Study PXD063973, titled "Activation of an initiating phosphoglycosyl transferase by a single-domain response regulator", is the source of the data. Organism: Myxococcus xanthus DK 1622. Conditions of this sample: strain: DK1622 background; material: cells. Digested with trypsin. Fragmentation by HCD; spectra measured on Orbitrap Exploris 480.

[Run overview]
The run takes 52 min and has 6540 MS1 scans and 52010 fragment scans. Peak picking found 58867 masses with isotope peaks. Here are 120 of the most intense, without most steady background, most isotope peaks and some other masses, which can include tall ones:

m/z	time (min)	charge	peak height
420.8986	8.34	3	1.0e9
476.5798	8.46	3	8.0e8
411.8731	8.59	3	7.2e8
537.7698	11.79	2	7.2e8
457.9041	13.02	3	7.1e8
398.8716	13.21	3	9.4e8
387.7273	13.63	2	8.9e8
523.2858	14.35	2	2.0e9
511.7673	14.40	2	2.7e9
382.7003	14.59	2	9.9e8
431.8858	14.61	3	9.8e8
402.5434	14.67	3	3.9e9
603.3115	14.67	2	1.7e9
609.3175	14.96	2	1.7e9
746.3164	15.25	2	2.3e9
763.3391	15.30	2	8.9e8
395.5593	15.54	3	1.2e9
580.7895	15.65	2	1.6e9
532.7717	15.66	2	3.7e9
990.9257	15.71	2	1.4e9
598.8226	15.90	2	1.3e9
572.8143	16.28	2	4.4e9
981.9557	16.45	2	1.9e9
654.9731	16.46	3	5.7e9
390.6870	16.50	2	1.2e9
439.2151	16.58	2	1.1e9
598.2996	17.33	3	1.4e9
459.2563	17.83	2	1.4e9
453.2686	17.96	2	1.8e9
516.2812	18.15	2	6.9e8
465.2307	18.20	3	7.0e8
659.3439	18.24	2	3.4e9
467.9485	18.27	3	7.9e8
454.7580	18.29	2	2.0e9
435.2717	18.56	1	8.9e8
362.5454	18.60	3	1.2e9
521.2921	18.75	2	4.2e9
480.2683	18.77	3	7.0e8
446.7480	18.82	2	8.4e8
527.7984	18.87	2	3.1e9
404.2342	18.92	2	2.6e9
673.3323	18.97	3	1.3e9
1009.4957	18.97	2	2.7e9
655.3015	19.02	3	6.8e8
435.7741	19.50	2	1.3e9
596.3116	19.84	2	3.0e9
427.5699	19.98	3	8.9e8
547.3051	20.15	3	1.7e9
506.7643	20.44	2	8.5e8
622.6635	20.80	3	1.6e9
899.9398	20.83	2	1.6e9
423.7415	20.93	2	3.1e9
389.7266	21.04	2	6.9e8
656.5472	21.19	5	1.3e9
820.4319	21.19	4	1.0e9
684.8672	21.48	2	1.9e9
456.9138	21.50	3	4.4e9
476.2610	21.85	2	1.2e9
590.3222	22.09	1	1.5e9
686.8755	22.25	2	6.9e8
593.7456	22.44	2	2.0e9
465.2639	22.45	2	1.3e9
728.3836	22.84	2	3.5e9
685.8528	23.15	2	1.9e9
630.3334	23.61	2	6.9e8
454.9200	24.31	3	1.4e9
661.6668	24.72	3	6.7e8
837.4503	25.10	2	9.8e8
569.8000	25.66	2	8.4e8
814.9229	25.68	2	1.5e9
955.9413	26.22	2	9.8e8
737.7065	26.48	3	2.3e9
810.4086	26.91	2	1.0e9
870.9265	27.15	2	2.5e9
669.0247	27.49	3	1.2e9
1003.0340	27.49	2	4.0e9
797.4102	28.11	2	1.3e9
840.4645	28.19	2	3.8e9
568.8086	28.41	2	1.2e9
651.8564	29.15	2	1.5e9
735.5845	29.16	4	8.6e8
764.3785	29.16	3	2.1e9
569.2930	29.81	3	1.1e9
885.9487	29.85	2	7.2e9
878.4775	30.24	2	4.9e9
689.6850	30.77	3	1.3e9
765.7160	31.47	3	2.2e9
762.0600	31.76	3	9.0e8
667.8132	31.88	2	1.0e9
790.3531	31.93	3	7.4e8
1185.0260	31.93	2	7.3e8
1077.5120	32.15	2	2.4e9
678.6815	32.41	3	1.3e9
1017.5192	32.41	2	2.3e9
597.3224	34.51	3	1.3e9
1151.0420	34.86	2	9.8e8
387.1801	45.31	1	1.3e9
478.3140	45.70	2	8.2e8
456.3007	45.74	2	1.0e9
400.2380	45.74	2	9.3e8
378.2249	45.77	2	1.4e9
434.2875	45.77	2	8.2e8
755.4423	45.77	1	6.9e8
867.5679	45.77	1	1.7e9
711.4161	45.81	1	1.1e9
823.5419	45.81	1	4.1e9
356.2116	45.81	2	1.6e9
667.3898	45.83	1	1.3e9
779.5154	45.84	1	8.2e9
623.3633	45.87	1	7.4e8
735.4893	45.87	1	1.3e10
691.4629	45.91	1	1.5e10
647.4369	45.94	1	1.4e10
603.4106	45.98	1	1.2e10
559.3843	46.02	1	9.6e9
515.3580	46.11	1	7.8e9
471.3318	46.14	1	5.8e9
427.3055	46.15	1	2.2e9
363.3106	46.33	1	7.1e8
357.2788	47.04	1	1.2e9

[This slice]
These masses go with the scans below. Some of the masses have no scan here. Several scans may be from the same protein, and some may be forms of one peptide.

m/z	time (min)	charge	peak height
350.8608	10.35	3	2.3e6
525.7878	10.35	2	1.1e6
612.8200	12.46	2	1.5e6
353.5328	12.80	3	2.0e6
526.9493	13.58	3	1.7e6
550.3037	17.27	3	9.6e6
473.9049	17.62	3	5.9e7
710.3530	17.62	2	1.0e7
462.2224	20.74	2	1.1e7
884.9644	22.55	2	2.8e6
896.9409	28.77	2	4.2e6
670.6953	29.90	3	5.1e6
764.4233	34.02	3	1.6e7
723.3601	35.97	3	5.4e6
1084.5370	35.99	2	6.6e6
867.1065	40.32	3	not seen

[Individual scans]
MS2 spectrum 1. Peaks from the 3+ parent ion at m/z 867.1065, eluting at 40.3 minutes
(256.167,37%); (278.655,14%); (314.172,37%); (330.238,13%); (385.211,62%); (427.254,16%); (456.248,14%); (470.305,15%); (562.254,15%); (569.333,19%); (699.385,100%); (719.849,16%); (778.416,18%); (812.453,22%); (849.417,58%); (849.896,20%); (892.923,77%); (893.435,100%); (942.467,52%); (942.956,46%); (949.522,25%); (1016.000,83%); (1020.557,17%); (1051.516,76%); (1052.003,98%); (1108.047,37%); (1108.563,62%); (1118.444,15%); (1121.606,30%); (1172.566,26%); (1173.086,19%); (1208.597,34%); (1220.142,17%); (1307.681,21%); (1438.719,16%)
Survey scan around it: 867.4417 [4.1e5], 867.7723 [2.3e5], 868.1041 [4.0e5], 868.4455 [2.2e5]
Putative IDs:
#1 ALAELAFVSC(cam)VMADTAHLPAEQVR	almost certain, 99%
Fragment annotation: 256.167 b(3); 314.172 int. LAE; 385.211 b(4); 427.254 int. LAEL; 569.333 b(6); 699.385 y(6); 719.849 y(13)²⁺; 812.453 y(7); 849.417 y(15)²⁺; 892.923 y(16)²⁺; 942.467 y(17)²⁺; 949.522 y(8); 1016.000 y(18)²⁺; 1020.557 y(9); 1051.516 y(19)²⁺; 1108.047 y(20)²⁺; 1121.606 y(10); 1172.566 y(21)²⁺; 1307.681 y(12); 1438.719 y(13)

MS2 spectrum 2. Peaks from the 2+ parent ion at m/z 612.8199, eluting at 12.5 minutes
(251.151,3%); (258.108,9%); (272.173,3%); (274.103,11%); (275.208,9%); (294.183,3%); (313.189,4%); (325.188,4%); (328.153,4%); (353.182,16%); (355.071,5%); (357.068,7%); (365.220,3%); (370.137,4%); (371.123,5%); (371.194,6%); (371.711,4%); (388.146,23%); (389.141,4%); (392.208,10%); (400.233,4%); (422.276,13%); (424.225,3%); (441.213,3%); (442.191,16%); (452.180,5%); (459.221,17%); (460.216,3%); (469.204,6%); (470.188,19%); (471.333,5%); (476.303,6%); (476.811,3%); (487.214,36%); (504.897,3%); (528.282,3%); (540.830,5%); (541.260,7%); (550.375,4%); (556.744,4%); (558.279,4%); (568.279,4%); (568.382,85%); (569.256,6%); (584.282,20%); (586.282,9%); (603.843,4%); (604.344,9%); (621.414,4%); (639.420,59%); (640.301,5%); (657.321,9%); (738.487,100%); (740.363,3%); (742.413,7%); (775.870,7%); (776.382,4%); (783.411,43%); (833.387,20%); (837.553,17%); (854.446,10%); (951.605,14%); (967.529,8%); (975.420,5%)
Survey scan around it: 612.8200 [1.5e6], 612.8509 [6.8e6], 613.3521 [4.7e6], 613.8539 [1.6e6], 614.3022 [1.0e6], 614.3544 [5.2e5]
Putative IDs:
#1 EQLAPTGQPAGR	highly likely, 90%
Fragment annotation: 258.108 b(2); 353.182 b(3)-H2O; 371.194 b(3); 392.208 y(8)²⁺; 400.233 y(4); 528.282 y(5); 568.279 y(6)-NH3; 783.411 y(8); 854.446 y(9); 967.529 y(10)

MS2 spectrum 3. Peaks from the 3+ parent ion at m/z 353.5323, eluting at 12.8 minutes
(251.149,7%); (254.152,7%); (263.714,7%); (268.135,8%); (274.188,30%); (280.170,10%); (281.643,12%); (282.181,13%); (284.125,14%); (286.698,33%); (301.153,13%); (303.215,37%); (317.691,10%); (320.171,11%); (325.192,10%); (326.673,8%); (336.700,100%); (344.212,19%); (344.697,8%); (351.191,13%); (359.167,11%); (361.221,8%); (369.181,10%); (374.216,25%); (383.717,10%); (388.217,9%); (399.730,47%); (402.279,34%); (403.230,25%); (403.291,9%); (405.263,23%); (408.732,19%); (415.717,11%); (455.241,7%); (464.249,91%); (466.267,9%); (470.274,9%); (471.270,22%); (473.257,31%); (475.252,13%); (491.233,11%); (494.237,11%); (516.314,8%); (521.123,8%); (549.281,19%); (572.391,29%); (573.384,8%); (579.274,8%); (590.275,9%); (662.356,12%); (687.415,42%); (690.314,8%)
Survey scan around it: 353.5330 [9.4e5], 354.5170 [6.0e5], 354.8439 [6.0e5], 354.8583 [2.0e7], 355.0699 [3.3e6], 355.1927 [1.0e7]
Putative IDs:
#1 LEEDGLVKR	almost certain, 99%
Fragment annotation: 286.698 y(5)²⁺; 303.215 y(2); 344.212 y(6)²⁺; 399.730 y(7)-H2O²⁺; 402.279 y(3); 408.732 y(7)²⁺; 464.249 y(8)-H2O²⁺; 473.257 y(8)²⁺; 572.391 y(5); 687.415 y(6)

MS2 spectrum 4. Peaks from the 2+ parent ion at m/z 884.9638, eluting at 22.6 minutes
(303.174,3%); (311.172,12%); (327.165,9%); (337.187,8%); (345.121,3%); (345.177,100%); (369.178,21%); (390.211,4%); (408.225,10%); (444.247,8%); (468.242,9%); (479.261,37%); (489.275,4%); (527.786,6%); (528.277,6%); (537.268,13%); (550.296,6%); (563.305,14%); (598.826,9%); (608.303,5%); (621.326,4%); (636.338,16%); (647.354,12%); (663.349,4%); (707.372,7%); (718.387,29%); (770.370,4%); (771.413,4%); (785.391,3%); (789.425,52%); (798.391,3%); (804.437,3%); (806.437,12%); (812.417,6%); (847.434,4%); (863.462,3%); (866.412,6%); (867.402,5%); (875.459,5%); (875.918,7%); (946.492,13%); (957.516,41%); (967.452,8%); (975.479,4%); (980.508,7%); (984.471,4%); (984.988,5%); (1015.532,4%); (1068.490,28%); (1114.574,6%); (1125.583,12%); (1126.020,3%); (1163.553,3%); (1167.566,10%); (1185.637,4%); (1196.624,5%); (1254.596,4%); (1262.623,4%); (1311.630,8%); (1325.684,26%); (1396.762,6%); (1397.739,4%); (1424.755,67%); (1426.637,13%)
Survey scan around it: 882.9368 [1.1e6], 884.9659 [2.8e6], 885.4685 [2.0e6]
Putative IDs: no confident match

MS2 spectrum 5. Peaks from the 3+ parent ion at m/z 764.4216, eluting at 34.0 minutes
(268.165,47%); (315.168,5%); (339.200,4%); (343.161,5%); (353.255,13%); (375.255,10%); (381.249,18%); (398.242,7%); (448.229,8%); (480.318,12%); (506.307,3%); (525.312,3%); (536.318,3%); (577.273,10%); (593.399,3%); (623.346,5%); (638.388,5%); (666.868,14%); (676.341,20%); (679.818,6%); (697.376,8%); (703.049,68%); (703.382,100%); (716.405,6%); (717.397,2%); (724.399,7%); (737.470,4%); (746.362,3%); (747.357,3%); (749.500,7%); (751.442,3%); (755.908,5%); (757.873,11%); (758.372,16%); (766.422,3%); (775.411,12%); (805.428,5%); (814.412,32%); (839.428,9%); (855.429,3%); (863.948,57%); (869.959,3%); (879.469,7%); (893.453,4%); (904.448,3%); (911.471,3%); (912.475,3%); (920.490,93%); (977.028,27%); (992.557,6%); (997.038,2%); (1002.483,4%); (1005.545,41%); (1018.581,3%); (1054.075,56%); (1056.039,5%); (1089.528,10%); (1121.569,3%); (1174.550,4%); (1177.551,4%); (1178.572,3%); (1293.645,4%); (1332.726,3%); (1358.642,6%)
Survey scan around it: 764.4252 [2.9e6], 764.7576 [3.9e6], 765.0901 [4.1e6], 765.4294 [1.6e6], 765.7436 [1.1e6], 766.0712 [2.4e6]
Putative IDs:
#1 AIPGIIVLRPGDANEVVESWR	almost certain, 99%
Fragment annotation: 268.165 int. IPG; 339.200 b(4); 343.161 int. NEV; 381.249 int. IPGI; 448.229 y(3); 480.318 int. PGIIV; 577.273 y(4); 593.399 int. PGIIVL; 676.341 y(5); 679.818 y(12)²⁺; 703.049 y(19)³⁺; 703.382 y(19)³⁺ iso1; 757.873 y(13)²⁺; 758.372 y(6)-NH3; 775.411 y(6); 814.412 y(14)²⁺; 855.429 y(15)-NH3²⁺; 863.948 y(15)²⁺; 904.448 y(7); 911.471 y(16)-H2O²⁺; 920.490 y(16)²⁺; 977.028 y(17)²⁺; 997.038 y(18)-NH3²⁺; 1005.545 y(18)²⁺; 1054.075 y(19)²⁺; 1089.528 y(9); 1358.642 y(12)

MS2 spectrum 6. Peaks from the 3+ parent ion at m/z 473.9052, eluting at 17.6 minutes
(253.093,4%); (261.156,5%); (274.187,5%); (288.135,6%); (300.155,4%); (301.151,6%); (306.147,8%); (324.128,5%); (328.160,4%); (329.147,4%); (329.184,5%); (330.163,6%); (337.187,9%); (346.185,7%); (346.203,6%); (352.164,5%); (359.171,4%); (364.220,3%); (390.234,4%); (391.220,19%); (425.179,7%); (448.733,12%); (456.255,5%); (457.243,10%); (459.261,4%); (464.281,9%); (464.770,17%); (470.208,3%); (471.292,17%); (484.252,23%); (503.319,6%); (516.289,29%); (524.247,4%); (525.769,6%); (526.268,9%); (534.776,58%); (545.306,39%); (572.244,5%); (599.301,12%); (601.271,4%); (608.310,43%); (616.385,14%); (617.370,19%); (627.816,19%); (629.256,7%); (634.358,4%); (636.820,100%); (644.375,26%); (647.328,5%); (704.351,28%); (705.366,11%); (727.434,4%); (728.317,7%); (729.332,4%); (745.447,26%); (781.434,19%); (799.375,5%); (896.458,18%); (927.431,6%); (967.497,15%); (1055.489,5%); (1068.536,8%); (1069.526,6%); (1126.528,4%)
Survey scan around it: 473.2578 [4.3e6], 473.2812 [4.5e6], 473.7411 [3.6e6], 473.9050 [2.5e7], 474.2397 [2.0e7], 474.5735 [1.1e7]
Putative IDs:
#1 FGFTADHVAQQAK	almost certain, 99%
Fragment annotation: 253.093 int. DH; 288.135 int. GFT-H2O; 306.147 int. GFT; 324.128 int. ADH; 328.160 int. AQQ; 329.184 y(3)-NH3; 352.164 b(3); 391.220 y(7)²⁺; 425.179 int. TADH; 448.733 y(8)²⁺; 456.255 y(4)-H2O; 457.243 y(4)-NH3; 484.252 y(9)²⁺; 524.247 b(5); 525.769 y(10)-H2O²⁺; 526.268 y(10)-NH3²⁺; 534.776 y(10)²⁺; 545.306 y(5); 599.301 y(11)-H2O²⁺; 608.310 y(11)²⁺; 627.816 y(12)-H2O²⁺; 636.820 y(12)²⁺; 644.375 y(6); 781.434 y(7); 896.458 y(8); 967.497 y(9); 1068.536 y(10)

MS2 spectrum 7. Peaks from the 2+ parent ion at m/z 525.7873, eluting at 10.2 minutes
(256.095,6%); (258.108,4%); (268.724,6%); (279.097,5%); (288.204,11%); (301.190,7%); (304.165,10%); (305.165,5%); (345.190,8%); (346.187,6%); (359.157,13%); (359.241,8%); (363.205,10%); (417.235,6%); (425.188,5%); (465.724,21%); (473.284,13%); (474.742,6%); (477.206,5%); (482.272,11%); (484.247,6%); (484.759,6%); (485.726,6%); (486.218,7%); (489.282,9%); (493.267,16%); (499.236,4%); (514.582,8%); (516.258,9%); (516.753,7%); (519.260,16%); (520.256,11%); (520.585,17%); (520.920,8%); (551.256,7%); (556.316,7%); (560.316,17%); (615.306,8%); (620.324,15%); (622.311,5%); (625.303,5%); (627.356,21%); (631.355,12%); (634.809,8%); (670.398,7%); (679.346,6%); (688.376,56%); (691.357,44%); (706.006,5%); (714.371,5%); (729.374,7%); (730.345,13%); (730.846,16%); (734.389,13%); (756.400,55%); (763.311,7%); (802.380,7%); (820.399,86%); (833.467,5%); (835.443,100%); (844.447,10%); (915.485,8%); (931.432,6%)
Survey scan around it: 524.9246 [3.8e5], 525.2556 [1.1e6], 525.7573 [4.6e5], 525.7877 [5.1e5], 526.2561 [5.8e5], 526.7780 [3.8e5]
Putative IDs:
#1 SKFGAASGVAR	almost certain, 99%
Fragment annotation: 345.190 b(3)-H2O; 363.205 b(3); 482.272 y(10)²⁺; 489.282 y(5); 560.316 y(6); 631.355 y(7); 688.376 y(8); 835.443 y(9)
Probable second peptide in the scan: TQEAM(ox)NAIR, charge 2, m/z 525.25; its peaks: 288.204 y(2); 359.157 b(3); 359.241 y(3); 473.284 y(4); 620.324 y(5); 691.357 y(6); 820.399 y(7)

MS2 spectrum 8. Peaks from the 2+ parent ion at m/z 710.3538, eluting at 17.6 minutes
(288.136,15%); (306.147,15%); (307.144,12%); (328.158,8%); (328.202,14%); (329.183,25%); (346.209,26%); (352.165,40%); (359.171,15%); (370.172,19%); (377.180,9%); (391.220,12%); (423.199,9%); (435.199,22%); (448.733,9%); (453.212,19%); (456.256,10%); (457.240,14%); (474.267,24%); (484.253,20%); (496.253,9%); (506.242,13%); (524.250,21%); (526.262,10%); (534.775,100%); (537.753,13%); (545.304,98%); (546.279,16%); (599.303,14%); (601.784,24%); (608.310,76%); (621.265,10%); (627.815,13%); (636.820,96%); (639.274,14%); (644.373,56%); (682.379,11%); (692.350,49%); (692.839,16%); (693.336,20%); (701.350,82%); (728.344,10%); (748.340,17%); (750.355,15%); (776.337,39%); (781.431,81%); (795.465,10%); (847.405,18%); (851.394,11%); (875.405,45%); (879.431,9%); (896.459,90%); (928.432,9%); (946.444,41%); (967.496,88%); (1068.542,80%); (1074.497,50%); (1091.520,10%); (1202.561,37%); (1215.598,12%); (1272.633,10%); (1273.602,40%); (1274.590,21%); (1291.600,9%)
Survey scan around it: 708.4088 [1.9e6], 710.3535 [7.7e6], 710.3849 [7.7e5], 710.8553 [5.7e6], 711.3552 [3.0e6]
Same neutral mass as scan 6, in a different charge state and at about the same time. Recurring here: scan 6's y(8), y(8)²⁺, y(9), y(9)²⁺, y(10), y(10)²⁺, y(11)²⁺ and y(12)²⁺.
Putative IDs:
#1 FGFTADHVAQQAK	almost certain, 99%
Fragment annotation: 288.136 int. GFT-H2O; 306.147 int. GFT; 329.183 y(3)-NH3; 346.209 y(3); 352.165 b(3); 377.180 int. GFTA; 391.220 y(7)²⁺; 423.199 int. ADHV; 435.199 b(4)-H2O; 448.733 y(8)²⁺; 453.212 b(4); 456.256 y(4)-H2O; 457.240 y(4)-NH3; 474.267 y(4); 484.253 y(9)²⁺; 496.253 a(5); 506.242 b(5)-H2O; 524.250 b(5); 526.262 y(10)-NH3²⁺; 534.775 y(10)²⁺; 537.753 b(10)²⁺; 545.304 y(5); 599.303 y(11)-H2O²⁺; 601.784 b(11)²⁺; 608.310 y(11)²⁺; 621.265 b(6)-H2O; 627.815 y(12)-H2O²⁺; 636.820 y(12)²⁺; 639.274 b(6); 644.373 y(6); 701.350 parent-H2O²⁺; 748.340 a(7); 776.337 b(7); 781.431 y(7); 847.405 a(8); 875.405 b(8); 879.431 y(8)-NH3; 896.459 y(8); 928.432 b(9)-H2O; 946.444 b(9); 967.496 y(9); 1068.542 y(10); 1074.497 b(10); 1202.561 b(11); 1272.633 y(12); 1273.602 b(12)

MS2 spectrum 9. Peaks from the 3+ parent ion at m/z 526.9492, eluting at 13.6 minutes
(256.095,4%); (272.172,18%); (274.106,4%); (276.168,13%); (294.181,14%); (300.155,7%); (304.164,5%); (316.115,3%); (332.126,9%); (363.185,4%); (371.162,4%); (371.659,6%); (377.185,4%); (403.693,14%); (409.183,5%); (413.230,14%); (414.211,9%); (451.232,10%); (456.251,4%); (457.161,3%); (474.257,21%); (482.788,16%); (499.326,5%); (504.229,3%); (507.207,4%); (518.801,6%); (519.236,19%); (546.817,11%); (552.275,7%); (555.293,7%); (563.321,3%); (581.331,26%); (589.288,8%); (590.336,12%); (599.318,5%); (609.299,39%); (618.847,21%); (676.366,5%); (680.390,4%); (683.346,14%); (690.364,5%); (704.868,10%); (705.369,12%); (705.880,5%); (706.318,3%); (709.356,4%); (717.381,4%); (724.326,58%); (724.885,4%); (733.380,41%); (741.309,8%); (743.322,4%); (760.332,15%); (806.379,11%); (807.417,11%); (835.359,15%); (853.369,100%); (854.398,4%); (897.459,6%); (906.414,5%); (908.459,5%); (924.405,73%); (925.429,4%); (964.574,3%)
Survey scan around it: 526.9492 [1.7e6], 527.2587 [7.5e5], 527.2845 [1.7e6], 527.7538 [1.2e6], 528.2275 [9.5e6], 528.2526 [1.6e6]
Putative IDs:
#1 IGGDGSGAPAVPARPTR	almost certain, 99%
Fragment annotation: 276.168 y(2); 482.788 y(9)²⁺; 546.817 y(11)²⁺; 581.331 y(12)-H2O²⁺; 590.336 y(12)²⁺; 618.847 y(13)²⁺; 676.366 y(14)²⁺; 680.390 y(6)-NH3; 704.868 y(15)²⁺; 705.369 y(15)²⁺ iso1; 733.380 y(16)²⁺; 964.574 y(9)

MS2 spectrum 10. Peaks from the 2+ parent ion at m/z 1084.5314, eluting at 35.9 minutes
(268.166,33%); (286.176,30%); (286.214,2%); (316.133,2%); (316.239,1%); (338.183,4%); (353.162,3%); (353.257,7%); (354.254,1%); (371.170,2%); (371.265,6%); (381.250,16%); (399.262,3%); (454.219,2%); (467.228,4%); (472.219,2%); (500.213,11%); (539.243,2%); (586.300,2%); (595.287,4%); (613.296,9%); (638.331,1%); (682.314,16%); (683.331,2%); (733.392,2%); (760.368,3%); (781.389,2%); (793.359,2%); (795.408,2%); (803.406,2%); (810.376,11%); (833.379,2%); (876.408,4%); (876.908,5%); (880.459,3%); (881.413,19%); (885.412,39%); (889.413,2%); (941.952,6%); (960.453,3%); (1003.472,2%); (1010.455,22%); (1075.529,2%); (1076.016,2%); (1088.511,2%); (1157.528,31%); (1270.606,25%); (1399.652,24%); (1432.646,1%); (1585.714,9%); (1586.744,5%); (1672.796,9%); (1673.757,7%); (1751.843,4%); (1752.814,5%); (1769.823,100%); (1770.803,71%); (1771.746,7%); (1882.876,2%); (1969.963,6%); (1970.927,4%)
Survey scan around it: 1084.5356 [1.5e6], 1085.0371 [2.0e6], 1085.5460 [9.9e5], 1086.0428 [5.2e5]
Putative IDs:
#1 VVSLPSWELFEAQSQEYR	almost certain, 99%
Fragment annotation: 268.166 b(3)-H2O; 286.176 b(3); 338.183 y(2); 353.162 int. PSW-H2O; 371.170 int. PSW; 371.265 a(4); 381.250 b(4)-H2O; 399.262 b(4); 467.228 y(3); 500.213 int. PSWE; 595.287 y(4); 613.296 int. PSWEL; 682.314 y(5); 760.368 int. PSWELF; 793.359 y(12)²⁺; 810.376 y(6); 876.408 y(14)-H2O²⁺; 876.908 y(14)-NH3²⁺; 880.459 b(8)-H2O; 881.413 y(7); 885.412 y(14)²⁺; 941.952 y(15)²⁺; 1010.455 y(8); 1075.529 parent-H2O²⁺; 1076.016 parent-NH3²⁺; 1157.528 y(9); 1270.606 y(10); 1399.652 y(11); 1585.714 y(12); 1769.823 y(14); 1882.876 y(15)

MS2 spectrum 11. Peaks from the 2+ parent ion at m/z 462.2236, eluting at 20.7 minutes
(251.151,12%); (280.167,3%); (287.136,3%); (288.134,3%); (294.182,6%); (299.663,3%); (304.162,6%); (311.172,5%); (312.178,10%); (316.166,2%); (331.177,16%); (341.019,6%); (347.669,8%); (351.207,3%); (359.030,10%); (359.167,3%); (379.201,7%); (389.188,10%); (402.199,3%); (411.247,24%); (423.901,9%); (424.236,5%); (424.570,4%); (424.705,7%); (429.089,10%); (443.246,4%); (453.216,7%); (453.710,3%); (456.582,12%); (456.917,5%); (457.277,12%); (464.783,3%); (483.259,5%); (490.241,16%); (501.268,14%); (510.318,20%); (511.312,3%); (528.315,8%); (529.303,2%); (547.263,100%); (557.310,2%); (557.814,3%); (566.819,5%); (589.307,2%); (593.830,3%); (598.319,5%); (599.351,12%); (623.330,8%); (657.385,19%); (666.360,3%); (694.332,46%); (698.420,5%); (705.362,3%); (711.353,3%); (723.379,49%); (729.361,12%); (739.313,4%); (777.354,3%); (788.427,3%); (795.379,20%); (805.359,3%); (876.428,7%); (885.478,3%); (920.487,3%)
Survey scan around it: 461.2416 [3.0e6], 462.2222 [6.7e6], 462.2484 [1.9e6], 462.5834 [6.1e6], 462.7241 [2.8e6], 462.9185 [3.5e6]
Putative IDs:
#1 GATFGWER	almost certain, 98%
Fragment annotation: 287.136 y(2)-NH3; 304.162 y(2); 347.669 y(5)²⁺; 389.188 y(6)-H2O²⁺; 424.705 y(7)-H2O²⁺; 453.216 parent-H2O²⁺; 453.710 parent-NH3²⁺; 490.241 y(3); 547.263 y(4); 694.332 y(5); 795.379 y(6)

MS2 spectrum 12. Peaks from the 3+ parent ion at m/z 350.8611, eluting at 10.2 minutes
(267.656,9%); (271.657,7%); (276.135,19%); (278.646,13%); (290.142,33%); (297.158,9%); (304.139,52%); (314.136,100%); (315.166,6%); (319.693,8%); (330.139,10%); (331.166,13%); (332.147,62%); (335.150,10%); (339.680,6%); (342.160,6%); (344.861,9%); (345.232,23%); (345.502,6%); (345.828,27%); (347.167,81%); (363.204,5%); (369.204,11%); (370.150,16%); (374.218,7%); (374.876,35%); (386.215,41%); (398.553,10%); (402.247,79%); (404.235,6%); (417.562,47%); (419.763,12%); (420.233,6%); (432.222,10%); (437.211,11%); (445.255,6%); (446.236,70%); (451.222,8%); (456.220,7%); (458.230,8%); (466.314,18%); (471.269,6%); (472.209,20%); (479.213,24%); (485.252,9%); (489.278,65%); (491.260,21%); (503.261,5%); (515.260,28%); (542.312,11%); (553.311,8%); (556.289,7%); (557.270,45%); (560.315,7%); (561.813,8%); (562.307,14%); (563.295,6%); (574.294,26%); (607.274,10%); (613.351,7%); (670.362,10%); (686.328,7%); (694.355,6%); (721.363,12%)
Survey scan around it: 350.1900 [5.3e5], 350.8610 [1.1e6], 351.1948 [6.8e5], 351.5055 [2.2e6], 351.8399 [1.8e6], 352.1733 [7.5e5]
Same neutral mass as scan 7, at another charge and at about the same time. Recurring here: scan 7's b(3), y(5) and y(6).
Putative IDs:
#1 SKFGAASGVAR	highly likely, 90%
Fragment annotation: 271.657 y(6)-H2O²⁺; 344.861 parent-H2O³⁺; 363.204 b(3); 402.247 y(4); 471.269 y(5)-H2O; 489.278 y(5); 491.260 b(5); 542.312 y(6)-H2O; 560.315 y(6); 562.307 b(6); 613.351 y(7)-H2O; 670.362 y(8)-H2O

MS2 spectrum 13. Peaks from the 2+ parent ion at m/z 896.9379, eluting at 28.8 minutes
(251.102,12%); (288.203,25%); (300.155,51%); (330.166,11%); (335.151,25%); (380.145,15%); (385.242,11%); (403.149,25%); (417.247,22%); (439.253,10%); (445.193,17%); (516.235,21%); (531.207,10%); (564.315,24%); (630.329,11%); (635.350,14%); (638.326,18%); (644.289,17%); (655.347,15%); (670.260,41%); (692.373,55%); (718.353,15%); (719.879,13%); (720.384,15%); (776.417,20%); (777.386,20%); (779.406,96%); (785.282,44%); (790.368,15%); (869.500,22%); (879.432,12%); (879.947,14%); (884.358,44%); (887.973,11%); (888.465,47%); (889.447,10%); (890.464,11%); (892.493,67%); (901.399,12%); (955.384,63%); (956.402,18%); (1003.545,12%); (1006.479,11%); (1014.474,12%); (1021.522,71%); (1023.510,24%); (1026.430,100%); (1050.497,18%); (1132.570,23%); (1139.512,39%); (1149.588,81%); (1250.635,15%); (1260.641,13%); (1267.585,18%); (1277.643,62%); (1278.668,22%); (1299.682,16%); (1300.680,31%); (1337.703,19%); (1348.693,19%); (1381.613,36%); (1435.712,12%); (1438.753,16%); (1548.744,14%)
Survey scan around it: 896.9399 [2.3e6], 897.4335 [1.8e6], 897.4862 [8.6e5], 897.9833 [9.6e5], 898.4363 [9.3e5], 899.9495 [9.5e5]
Putative IDs:
#1 IDTDAQQELSGAFEIR	almost certain, 99%
Fragment annotation: 288.203 y(2); 330.166 b(3); 403.149 int. DTDA; 417.247 y(3); 445.193 b(4); 516.235 b(5); 564.315 y(4); 630.329 y(11)-H2O²⁺; 635.350 y(5); 644.289 b(6); 692.373 y(6); 779.406 y(7); 884.358 b(8)-NH3; 892.493 y(8); 901.399 b(8); 1014.474 b(9); 1021.522 y(9); 1132.570 y(10)-NH3; 1149.588 y(10); 1277.643 y(11); 1348.693 y(12)
Probable second peptide in the scan: ALDINQLAAVDGYDC(cam)R, charge 2, m/z 897.43; its peaks: 300.155 b(3); 335.151 y(2); 655.347 b(6); 670.260 y(5); 1026.430 y(9); 1139.512 y(10); 1381.613 y(12)

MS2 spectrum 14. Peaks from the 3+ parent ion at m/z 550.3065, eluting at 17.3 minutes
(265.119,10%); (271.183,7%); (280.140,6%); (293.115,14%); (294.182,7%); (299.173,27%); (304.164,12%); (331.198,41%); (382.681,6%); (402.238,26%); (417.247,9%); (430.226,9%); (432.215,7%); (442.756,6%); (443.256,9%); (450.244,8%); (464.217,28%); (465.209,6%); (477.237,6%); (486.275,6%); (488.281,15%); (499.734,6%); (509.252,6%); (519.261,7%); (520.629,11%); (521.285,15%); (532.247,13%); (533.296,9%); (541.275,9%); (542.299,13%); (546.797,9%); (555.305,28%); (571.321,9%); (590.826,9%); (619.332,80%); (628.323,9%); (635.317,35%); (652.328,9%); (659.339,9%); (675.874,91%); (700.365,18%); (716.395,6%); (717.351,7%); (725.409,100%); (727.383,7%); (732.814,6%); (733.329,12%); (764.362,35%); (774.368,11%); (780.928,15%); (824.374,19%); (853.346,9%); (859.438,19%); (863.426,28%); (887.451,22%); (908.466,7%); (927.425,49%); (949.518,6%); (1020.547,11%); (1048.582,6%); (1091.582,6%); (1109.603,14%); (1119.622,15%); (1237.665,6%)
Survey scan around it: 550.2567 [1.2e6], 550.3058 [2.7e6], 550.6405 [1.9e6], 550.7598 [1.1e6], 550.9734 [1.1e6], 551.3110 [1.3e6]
Putative IDs:
#1 AQVLGAPERVPEAPSK	almost certain, 99%
Fragment annotation: 299.173 b(3); 331.198 y(3); 402.238 y(4); 546.797 y(10)-NH3²⁺; 555.305 y(10)²⁺; 590.826 y(11)²⁺; 619.332 y(12)²⁺; 628.323 y(6); 675.874 y(13)²⁺; 716.395 y(14)-H2O²⁺; 725.409 y(14)²⁺; 780.928 y(15)-NH3²⁺; 1091.582 y(10)-H2O; 1109.603 y(10); 1237.665 y(12)
Probable second peptide in the scan: TAYEM(ox)ALER, charge 2, m/z 550.26; its peaks: 304.164 y(2); 417.247 y(3); 635.317 y(5); 764.362 y(6); 927.425 y(7)

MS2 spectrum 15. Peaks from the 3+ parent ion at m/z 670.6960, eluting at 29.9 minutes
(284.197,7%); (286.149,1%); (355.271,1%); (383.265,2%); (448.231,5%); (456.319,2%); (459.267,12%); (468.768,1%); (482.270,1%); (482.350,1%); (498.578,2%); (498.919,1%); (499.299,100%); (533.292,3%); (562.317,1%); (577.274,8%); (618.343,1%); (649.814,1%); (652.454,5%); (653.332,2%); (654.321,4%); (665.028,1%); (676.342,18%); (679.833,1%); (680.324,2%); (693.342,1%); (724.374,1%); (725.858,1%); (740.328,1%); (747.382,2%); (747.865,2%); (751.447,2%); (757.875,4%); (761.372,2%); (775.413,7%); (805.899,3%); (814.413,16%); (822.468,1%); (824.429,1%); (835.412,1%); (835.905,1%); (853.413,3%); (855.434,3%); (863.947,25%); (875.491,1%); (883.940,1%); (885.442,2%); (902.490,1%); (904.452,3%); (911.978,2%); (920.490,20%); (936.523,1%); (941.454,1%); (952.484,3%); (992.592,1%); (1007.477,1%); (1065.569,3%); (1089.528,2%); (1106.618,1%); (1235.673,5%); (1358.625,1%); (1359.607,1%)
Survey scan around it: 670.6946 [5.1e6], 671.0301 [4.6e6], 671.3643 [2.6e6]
Against scan 5, this peptide measures about 281.18 Da lighter. The peaks in common include scan 5's y(6), y(7), y(9), y(12), y(13)²⁺, y(14)²⁺, y(15)²⁺ and y(16)²⁺.
Putative IDs:
#1 GIIVLRPGDANEVVESWR	almost certain, 99%
Fragment annotation: 284.197 b(3); 355.271 a(4); 383.265 b(4); 448.231 y(3); 577.274 y(4); 618.343 b(12)²⁺; 652.454 b(6); 665.028 parent-NH3³⁺; 676.342 y(5); 757.875 y(13)²⁺; 775.413 y(6); 805.899 y(14)-NH3²⁺; 814.413 y(14)²⁺; 855.434 y(15)-NH3²⁺; 863.947 y(15)²⁺; 904.452 y(7); 911.978 y(16)-NH3²⁺; 920.490 y(16)²⁺; 992.592 b(10); 1089.528 y(9); 1106.618 b(11); 1235.673 b(12); 1358.625 y(12)

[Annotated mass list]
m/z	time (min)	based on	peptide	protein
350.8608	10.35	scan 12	SKFGAASGVAR	tkt
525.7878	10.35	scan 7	SKFGAASGVAR	tkt
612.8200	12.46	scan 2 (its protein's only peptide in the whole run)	EQLAPTGQPAGR	Porin (Q1D6H7) (rests on one peptide)
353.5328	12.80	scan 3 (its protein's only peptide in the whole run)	LEEDGLVKR	Transcriptional regulator, MarR family (Q1D2D9) (rests on one peptide)
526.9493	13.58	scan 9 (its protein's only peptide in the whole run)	IGGDGSGAPAVPARPTR	DNA ligase, ATP-dependent (Q1DEP0) (rests on one peptide)
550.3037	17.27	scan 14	AQVLGAPERVPEAPSK	Uncharacterized protein (A0A7Y4IE85)
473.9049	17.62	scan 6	FGFTADHVAQQAK	tkt
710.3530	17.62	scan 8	FGFTADHVAQQAK	tkt
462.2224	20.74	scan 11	GATFGWER	tkt
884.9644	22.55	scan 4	no label	-
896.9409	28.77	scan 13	IDTDAQQELSGAFEIR	trx
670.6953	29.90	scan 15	GIIVLRPGDANEVVESWR	tkt
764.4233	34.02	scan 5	AIPGIIVLRPGDANEVVESWR	tkt
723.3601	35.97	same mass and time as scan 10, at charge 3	VVSLPSWELFEAQSQEYR	tkt
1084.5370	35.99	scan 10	VVSLPSWELFEAQSQEYR	tkt
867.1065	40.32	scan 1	ALAELAFVSC(cam)VMADTAHLPAEQVR	Uncharacterized protein (A0A7Y4IE85)

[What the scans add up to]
- Scans 1 and 14: 2 peptides of Uncharacterized protein (HNV28_04760, A0A7Y4IE85). These scans cover residues 45-84 of its 95 residues.
- Scans 5, 6, 7, 8, 10, 11, 12 and 15: 6 peptides of Transketolase (tkt, Q1CVV7). These scans cover residues 499-519, 544-554, 597-614, 631-638 and 665-677 of its 687 residues.